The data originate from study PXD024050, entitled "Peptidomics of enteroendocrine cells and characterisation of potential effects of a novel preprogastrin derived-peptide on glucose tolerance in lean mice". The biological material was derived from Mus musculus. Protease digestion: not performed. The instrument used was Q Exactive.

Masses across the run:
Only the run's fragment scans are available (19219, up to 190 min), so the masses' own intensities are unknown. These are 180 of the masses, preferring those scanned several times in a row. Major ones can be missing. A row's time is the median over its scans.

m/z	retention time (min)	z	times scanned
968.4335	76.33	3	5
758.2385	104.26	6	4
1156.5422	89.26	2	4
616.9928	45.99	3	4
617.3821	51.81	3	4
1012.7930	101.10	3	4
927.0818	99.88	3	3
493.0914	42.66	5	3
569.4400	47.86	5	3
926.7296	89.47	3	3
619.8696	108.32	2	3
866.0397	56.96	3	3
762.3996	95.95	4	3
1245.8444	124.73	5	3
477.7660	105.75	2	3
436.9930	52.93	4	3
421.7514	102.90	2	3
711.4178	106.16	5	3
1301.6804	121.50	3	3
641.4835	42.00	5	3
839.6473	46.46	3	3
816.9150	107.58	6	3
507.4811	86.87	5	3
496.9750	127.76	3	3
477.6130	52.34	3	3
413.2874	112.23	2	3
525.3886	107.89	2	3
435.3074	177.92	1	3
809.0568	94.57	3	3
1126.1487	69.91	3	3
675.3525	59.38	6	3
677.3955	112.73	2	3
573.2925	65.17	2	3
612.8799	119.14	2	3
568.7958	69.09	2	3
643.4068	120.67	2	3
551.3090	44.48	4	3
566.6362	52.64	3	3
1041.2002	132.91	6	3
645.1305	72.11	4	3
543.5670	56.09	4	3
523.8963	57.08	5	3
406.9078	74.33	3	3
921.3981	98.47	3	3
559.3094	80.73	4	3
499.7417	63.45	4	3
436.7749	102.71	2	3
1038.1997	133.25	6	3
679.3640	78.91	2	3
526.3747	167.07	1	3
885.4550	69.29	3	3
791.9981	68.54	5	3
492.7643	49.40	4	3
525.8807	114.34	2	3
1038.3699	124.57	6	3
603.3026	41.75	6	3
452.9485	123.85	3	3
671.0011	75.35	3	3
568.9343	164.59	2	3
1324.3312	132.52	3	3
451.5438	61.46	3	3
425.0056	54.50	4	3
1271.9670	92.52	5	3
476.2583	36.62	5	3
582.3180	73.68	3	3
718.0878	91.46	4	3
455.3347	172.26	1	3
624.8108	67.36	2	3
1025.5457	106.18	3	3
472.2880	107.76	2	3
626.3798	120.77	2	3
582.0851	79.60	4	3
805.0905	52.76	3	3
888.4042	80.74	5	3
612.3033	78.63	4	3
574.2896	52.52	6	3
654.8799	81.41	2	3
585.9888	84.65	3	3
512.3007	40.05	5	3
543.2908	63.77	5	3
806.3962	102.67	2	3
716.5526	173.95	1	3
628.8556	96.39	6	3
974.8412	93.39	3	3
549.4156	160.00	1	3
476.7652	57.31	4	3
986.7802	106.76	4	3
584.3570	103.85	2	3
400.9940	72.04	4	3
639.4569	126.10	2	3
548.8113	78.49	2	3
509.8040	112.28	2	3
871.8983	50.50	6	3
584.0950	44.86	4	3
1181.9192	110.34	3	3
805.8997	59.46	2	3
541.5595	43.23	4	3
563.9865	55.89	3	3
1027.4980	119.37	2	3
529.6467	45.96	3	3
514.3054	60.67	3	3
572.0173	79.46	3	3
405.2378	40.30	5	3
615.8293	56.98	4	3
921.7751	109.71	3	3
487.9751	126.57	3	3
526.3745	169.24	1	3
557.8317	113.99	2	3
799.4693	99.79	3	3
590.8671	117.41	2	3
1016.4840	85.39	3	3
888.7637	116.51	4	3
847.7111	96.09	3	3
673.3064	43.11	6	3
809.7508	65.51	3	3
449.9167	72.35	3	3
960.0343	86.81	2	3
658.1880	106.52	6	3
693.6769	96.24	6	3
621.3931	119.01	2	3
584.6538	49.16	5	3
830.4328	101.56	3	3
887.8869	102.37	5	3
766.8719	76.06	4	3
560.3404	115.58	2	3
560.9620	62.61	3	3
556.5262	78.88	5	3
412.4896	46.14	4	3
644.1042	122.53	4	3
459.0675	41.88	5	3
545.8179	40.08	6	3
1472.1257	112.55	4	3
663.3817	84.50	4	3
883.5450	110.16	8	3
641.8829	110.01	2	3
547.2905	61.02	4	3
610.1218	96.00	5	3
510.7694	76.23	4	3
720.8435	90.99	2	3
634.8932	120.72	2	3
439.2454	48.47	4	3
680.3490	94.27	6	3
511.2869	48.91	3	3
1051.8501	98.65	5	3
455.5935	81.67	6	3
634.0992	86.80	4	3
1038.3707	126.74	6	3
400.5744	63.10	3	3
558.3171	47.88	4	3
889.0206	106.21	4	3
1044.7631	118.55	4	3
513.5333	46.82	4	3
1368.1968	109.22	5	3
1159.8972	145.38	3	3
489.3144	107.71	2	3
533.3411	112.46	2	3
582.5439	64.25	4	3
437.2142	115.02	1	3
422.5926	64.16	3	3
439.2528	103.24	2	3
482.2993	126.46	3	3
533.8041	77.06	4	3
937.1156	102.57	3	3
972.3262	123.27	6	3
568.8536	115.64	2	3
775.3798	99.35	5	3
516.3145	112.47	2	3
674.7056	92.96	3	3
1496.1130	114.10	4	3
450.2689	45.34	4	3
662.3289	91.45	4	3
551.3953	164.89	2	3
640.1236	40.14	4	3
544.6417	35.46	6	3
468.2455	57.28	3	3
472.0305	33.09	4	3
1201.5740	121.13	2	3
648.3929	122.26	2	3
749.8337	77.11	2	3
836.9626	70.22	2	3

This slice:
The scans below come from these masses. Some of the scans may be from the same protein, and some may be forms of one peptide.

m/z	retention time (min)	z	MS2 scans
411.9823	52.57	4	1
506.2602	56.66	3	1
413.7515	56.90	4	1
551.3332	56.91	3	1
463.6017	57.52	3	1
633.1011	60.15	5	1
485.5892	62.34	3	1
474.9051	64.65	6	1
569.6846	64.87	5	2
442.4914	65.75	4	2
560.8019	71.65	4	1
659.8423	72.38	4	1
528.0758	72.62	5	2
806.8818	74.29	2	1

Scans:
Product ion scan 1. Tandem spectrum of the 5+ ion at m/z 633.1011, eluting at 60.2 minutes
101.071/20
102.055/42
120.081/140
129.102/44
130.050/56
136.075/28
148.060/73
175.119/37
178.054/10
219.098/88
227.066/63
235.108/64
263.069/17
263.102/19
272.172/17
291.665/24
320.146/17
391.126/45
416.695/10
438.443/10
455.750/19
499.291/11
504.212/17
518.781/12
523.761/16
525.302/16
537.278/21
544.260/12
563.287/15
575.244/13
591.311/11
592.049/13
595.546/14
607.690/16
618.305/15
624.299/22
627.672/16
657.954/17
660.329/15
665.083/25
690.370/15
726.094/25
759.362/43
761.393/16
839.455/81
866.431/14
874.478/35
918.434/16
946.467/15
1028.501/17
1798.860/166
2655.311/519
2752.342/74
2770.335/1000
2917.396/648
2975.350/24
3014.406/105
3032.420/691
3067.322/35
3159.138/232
Marked peaks: 175.119 = y1 +R, 291.665 = y4++ +NRH, 839.455 = y6 +KE, 537.278 = y12+++, 618.305 = y14+++ +NE, 2655.311 = y20, 2770.335 = y21 +D, 2917.396 = y22 +F, 3032.420 = y23 +D, 130.050 = b1 +[+42.0106]-S, 918.434 = y14-NH3++, 2752.342 = y21-H2O, 3014.406 = y23-H2O, 227.066 = b2-H2O, 102.055 = a1, 235.108 = DF-CO internal, 263.102 = DF internal, 101.071 = immonium Q, 120.081 = immonium F
Sequences that fit:
1. [+42.0106]-SDFDEFERQLNENKQERDKENRHR | good

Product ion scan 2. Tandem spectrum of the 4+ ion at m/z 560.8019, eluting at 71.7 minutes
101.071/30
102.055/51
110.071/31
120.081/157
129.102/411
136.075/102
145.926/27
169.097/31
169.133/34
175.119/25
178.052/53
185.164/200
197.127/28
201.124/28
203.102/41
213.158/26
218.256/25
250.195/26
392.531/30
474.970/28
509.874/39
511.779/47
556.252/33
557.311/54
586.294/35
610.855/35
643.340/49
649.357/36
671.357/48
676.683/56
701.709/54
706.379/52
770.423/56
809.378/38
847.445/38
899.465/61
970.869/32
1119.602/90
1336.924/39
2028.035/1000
Marked peaks: 175.119 = y1 +R, 511.779 = y9++, 649.357 = y11++ +FK, 706.379 = y12++ +N, 770.423 = y13++ +K, 899.465 = y15++ +EE, 2028.035 = y17 +TE, 676.683 = y17+++, 213.158 = b2 +VI, 185.164 = a2, 102.055 = immonium E, 120.081 = immonium F
Sequences that fit:
1. VITEEEKNFKAFASLRMAR | good

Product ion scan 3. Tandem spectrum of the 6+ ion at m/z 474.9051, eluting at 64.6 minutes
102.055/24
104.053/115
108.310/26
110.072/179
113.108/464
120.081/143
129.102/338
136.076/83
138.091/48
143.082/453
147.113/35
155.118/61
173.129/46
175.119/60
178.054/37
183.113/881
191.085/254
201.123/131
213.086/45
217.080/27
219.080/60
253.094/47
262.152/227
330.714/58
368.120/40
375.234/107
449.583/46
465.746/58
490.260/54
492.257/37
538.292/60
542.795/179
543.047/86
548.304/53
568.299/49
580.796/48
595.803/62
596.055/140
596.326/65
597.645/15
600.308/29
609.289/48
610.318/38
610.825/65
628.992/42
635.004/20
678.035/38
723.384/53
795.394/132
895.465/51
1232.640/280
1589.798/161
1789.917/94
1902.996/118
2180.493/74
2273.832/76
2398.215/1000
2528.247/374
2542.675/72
Marked peaks: 175.119 = y1 +R, 262.152 = y2 +S, 375.234 = y3 +L, 490.260 = y4 +D, 548.304 = y9++, 1232.640 = y10 +H, 492.257 = y12+++ +EL, 1589.798 = y13 +D, 795.394 = y13++, 568.299 = y14+++ +L, 1789.917 = y15 +S, 895.465 = y15++, 1902.996 = y16 +L, 635.004 = y16+++, 723.384 = y18+++ +HK, 2398.215 = y20 +DD, 102.055 = a1, 201.123 = a2, 368.120 = DDH internal, 104.053 = immonium M, 110.072 = immonium H, 136.076 = immonium Y
Sequences that fit:
1. EVSMDDHKLSLDELHRKYGTDLSR | firm

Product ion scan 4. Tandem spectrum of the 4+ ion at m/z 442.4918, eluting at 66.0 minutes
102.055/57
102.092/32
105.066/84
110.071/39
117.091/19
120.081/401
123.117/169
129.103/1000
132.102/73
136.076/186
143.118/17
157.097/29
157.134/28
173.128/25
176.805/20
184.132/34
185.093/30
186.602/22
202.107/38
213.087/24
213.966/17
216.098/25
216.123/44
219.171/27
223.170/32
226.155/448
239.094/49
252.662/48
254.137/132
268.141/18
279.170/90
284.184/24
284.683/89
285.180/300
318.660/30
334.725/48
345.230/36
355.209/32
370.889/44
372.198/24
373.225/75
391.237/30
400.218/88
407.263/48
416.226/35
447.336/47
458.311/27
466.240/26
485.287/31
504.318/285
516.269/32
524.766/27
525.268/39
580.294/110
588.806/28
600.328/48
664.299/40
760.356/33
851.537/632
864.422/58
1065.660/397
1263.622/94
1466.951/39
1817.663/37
Marked peaks: 132.102 = y1 +L, 279.170 = y2 +F, 407.263 = y3 +K, 504.318 = y4 +P, 252.662 = y4++, 216.098 = b2 +SQ, 372.198 = b3 +R, 186.602 = b3++, 664.299 = b5 +YE, 864.422 = b7 +SL, 525.268 = b9++ +KG, 1263.622 = b11 +VD, 516.269 = b9-H2O++, 373.225 = PKF internal, 400.218 = KGVD internal, 102.055 = immonium E, 120.081 = immonium F, 136.076 = immonium Y
Sequences that fit:
1. SQRYESLKGVDPKFL | firm

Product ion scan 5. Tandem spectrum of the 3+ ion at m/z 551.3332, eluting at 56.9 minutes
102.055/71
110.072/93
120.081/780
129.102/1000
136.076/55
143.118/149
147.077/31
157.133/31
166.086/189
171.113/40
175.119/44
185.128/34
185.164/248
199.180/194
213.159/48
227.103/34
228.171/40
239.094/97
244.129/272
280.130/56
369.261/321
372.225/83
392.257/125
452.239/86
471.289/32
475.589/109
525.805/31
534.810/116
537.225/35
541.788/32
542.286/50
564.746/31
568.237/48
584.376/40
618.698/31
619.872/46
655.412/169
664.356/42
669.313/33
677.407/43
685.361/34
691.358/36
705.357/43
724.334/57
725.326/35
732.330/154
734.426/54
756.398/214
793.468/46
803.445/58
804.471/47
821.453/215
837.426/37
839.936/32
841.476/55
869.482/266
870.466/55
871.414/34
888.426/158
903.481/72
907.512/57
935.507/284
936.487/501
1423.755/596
Marked peaks: 147.077 = y1 +Q, 244.129 = y2 +P, 372.225 = y3 +K, 471.289 = y4 +V, 584.376 = y5 +L, 655.412 = y6 +A, 392.257 = y7++ +K, 171.113 = b2 +AV, 685.361 = b7, 756.398 = b8 +A, 869.482 = b9 +I, 534.810 = b11++ +KA, 227.103 = y2-NH3, 525.805 = b11-H2O++, 143.118 = a2, 102.055 = immonium E
Sequences that fit:
1. AVSARAEAIKALVKPQ | firm

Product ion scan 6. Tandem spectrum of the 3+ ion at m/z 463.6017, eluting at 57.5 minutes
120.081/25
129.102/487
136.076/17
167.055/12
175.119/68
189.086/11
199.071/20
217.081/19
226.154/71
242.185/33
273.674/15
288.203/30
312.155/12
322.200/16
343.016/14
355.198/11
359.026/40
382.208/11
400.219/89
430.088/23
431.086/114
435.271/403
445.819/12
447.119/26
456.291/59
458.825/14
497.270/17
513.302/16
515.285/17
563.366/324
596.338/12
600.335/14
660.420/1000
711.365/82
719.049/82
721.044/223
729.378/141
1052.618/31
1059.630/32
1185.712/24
Marked peaks: 175.119 = y1 +R, 288.203 = y2 +L, 435.271 = y3 +F, 563.366 = y4 +K, 660.420 = y5 +P, 1059.630 = y9, 217.081 = b2 +ES, 515.285 = b5 +LKG, 729.378 = b7 +VD, 273.674 = y4-NH3++, 322.200 = y5-NH3++, 199.071 = b2-H2O, 312.155 = b3-H2O, 497.270 = b5-H2O, 596.338 = b6-H2O, 711.365 = b7-H2O, 189.086 = a2, 226.154 = PK internal, 242.185 = LK internal, 400.219 = KGVD internal, 120.081 = immonium F
Sequences that fit:
1. ESLKGVDPKFLR | firm

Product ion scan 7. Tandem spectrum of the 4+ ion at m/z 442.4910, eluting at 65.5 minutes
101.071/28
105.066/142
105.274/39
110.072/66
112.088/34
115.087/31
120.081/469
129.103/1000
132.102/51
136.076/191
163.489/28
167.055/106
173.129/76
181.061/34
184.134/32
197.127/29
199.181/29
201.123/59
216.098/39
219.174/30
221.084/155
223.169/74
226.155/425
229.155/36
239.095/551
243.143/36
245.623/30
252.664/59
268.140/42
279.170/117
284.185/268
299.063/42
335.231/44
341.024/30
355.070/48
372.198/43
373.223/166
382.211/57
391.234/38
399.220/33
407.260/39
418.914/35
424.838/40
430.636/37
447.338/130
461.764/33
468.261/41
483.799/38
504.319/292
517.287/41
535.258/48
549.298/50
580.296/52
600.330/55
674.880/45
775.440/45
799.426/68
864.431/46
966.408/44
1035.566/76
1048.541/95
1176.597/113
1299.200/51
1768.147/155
Same precursor as scan 4. The peaks in common include scan 4's b2, b3, b7, y1, y2, y3, y4 and y4++.
Marked peaks: 132.102 = y1 +L, 279.170 = y2 +F, 407.260 = y3 +K, 504.319 = y4 +P, 252.664 = y4++, 775.440 = y7 +GVD, 216.098 = b2 +SQ, 372.198 = b3 +R, 535.258 = b4 +Y, 268.140 = b4++, 864.431 = b7 +ESL, 373.223 = PKF internal, 101.071 = immonium Q, 112.088 = immonium R-NH3, 120.081 = immonium F, 136.076 = immonium Y
Sequences that fit:
1. SQRYESLKGVDPKFL | firm

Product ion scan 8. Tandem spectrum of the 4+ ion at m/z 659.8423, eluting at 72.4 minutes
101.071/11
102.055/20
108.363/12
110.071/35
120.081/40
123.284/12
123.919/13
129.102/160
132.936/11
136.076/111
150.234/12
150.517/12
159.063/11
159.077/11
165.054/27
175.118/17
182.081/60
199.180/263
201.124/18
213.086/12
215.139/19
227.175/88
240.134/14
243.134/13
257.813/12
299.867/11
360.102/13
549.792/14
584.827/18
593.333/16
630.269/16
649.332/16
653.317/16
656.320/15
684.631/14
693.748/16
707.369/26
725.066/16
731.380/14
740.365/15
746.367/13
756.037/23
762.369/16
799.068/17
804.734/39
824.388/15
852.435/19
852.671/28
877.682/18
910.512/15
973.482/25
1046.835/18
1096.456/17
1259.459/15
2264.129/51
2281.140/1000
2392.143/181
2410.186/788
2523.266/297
Marked peaks: 175.118 = y1 +R, 707.369 = y5, 630.269 = y9++, 2281.140 = y18, 2410.186 = y19 +E, 2523.266 = y20 +I, 227.175 = b2 +II, 2264.129 = y18-NH3, 199.180 = a2, 201.124 = SL internal, 215.139 = IE-CO internal, 243.134 = IE internal, 101.071 = immonium Q, 102.055 = immonium E, 136.076 = immonium Y
Sequences that fit:
1. IIEPSLRQLAQKYNC[+57.0215]DKMIC[+57.0215]R | good

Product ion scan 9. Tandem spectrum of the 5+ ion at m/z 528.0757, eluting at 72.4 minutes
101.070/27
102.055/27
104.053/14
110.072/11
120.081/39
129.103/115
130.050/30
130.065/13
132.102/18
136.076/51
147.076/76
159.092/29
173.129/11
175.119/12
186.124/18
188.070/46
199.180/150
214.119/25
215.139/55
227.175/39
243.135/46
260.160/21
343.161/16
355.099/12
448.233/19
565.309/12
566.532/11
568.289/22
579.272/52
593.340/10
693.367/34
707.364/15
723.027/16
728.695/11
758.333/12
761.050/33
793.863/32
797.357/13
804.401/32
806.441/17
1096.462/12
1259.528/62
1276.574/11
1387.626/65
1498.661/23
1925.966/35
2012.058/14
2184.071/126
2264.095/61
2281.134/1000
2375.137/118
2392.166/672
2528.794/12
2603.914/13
Same neutral mass as scan 8, at another charge and at about the same time. Shared peaks include scan 8's b2, y1, y5 and y18.
Marked peaks: 175.119 = y1 +R, 448.233 = y3 +IC[+57.0215], 579.272 = y4 +M, 707.364 = y5 +K, 1096.462 = y8 +NC[+57.0215]D, 1259.528 = y9 +Y, 1387.626 = y10 +K, 758.333 = y11++ +Q, 793.863 = y12++ +A, 2184.071 = y17, 728.695 = y17+++, 2281.134 = y18 +P, 761.050 = y18+++, 227.175 = b2 +II, 1498.661 = y11-NH3, 2264.095 = y18-NH3, 2392.166 = y19-H2O, 199.180 = a2, 215.139 = IE-CO internal, 243.135 = IE internal, 101.070 = immonium Q, 102.055 = immonium E, 104.053 = immonium M, 136.076 = immonium Y
Sequences that fit:
1. IIEPSLRQLAQKYNC[+57.0215]DKMIC[+57.0215]R | firm

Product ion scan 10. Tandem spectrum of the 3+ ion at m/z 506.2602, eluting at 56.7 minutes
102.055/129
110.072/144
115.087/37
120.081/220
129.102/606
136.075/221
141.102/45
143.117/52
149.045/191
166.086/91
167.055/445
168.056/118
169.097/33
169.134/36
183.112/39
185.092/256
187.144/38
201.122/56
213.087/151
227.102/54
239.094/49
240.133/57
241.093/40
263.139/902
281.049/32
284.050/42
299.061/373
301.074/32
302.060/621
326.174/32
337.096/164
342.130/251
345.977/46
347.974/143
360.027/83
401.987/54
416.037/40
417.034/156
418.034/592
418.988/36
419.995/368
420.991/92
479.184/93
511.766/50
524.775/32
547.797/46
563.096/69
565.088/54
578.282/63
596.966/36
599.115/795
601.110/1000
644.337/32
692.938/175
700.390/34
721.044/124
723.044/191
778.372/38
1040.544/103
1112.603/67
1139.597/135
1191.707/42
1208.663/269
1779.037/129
Marked peaks: 166.086 = y1 +F, 263.139 = y2 +P, 213.087 = b2 +DP, 342.130 = b3 +E, 578.282 = b10++, 644.337 = y11-NH3++, 185.092 = a2, 102.055 = immonium E, 120.081 = immonium F
Sequences that fit:
1. DPEVQKDTKNVPF | fair

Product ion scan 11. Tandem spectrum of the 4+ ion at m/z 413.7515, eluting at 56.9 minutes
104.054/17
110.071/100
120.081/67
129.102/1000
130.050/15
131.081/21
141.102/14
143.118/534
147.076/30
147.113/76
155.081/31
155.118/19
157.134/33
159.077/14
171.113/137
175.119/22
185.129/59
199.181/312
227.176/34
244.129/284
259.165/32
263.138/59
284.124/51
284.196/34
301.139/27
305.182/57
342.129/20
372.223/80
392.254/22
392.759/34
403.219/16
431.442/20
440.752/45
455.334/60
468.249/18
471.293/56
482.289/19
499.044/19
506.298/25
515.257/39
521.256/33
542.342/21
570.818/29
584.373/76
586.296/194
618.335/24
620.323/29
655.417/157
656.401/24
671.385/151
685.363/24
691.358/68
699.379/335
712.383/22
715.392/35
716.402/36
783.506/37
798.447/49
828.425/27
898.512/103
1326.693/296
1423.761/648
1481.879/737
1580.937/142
Same neutral mass as scan 5, in a different charge state and at about the same time. Shared peaks include that scan's b7, y1, y2, y3, y4, y5, y6 and y7++.
Marked peaks: 147.076 = y1 +Q, 244.129 = y2 +P, 372.223 = y3 +K, 471.293 = y4 +V, 584.373 = y5 +L, 655.417 = y6 +A, 783.506 = y7 +K, 392.254 = y7++, 1481.879 = y14, 1580.937 = y15 +V, 171.113 = b2 +AV, 685.363 = b7, 130.050 = y1-NH3, 143.118 = a2, 284.196 = ALV internal
Sequences that fit:
1. AVSARAEAIKALVKPQ | firm

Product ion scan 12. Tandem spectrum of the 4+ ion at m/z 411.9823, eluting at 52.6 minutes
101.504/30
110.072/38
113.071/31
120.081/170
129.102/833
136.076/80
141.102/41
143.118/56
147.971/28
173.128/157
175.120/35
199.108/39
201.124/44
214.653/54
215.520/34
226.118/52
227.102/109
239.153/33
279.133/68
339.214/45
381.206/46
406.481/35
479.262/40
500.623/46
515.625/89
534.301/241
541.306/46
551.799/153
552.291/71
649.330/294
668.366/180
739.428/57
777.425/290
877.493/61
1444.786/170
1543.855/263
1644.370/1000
Marked peaks: 279.133 = y2 +PY, 534.301 = y4 +VR, 649.330 = y5 +D, 777.425 = y6 +K, 551.799 = y9++ +PEV, 1444.786 = y12 +RVS, 1543.855 = y13 +V, 201.124 = b2 +TV, 339.214 = b3-H2O, 173.128 = a2, 136.076 = immonium Y
Sequences that fit:
1. TVRVSPEVKDVRPY | firm

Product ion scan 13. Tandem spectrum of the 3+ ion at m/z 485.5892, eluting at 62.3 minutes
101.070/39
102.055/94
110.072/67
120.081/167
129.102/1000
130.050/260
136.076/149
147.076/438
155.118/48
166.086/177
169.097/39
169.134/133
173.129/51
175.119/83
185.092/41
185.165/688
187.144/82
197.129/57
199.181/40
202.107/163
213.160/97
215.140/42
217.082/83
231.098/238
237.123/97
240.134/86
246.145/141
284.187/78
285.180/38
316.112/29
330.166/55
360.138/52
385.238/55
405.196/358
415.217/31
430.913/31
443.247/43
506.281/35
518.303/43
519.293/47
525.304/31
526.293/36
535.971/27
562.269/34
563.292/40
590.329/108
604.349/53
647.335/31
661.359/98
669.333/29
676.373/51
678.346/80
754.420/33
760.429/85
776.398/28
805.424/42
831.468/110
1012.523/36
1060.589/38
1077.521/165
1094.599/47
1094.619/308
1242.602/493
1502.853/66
Marked peaks: 166.086 = y1 +F, 237.123 = y2 +A, 754.420 = y6, 1012.523 = y8 +EE, 1242.602 = y10 +TE, 678.346 = y11++ +I, 213.160 = b2 +VI, 443.247 = b4 +TE, 415.217 = b7++ +EEK, 562.269 = y9-H2O++, 669.333 = y11-H2O++, 185.165 = a2, 360.138 = TEE internal, 102.055 = immonium E, 120.081 = immonium F
Sequences that fit:
1. VITEEEKNFKAF | firm

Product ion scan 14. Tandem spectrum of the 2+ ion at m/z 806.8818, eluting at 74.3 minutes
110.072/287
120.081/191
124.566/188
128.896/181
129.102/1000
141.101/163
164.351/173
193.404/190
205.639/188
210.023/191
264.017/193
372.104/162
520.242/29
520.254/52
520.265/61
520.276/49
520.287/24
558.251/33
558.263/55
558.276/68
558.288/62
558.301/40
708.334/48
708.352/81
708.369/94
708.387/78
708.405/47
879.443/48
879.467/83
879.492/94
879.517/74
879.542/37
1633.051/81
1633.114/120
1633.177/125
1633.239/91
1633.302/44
Marked peaks: no assignments
Sequences that fit: none found

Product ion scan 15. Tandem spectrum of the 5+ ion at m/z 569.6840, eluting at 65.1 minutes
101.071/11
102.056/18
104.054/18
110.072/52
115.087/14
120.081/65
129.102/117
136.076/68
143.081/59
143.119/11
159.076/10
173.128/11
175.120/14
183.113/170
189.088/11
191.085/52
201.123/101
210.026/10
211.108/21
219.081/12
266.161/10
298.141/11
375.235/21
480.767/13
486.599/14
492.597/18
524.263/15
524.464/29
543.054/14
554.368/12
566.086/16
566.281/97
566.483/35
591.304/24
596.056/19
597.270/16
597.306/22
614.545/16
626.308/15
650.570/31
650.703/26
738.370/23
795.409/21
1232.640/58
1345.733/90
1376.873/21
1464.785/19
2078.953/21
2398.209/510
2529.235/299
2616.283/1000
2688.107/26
The same neutral mass as scan 3, in a different charge state and at about the same time. Recurring here: that scan's y1, y3, y10, y13++ and y20.
Marked peaks: 175.120 = y1 +R, 375.235 = y3 +LS, 591.304 = y5 +TD, 1232.640 = y10, 1345.733 = y11 +L, 795.409 = y13++ +DE, 597.306 = y15+++ +SL, 2398.209 = y20, 2529.235 = y21 +M, 2616.283 = y22 +S, 211.108 = b2-H2O, 298.141 = b3-H2O, 102.056 = a1, 201.123 = a2, 566.086 = parent-H2O^5, 566.281 = parent-NH3^5, 159.076 = GT internal, 191.085 = SM-CO internal, 219.081 = SM internal, 266.161 = HK internal, 104.054 = immonium M, 110.072 = immonium H, 136.076 = immonium Y, 566.483 = parent-NH3^5 isotope
Sequences that fit:
1. EVSMDDHKLSLDELHRKYGTDLSR | good

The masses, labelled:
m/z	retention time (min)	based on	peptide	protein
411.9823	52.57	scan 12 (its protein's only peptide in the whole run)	TVRVSPEVKDVRPY	Lrrc47 (rests on one peptide)
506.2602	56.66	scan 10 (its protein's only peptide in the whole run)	DPEVQKDTKNVPF (uncertain)	Hspa9, if the peptide is right (rests on one peptide)
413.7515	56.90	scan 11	AVSARAEAIKALVKPQ	Rpl29
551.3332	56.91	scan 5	AVSARAEAIKALVKPQ	Rpl29
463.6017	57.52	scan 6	ESLKGVDPKFLR	Rpl29
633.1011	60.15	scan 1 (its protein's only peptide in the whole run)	[+42.0106]-SDFDEFERQLNENKQERDKENRHR	U2af2 (rests on one peptide)
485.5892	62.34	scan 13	VITEEEKNFKAF	Rpl13
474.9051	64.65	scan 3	EVSMDDHKLSLDELHRKYGTDLSR	Atp1a1
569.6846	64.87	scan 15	EVSMDDHKLSLDELHRKYGTDLSR	Atp1a1
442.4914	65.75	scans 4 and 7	SQRYESLKGVDPKFL	Rpl29
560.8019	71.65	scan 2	VITEEEKNFKAFASLRMAR	Rpl13
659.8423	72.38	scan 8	IIEPSLRQLAQKYNC[+57.0215]DKMIC[+57.0215]R	Uba52
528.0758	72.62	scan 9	IIEPSLRQLAQKYNC[+57.0215]DKMIC[+57.0215]R	Uba52
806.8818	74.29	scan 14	unassigned	-

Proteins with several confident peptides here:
- Scans 2 and 13: 2 peptides of Large ribosomal subunit protein eL13 (Rpl13, P47963). These scans cover residues 168-186 of its 211 residues.
- Scans 4, 5, 6, 7 and 11: 3 peptides of Large ribosomal subunit protein eL29 (Rpl29, P47915). These scans cover residues 26-41 and 64-79 of its 160 residues.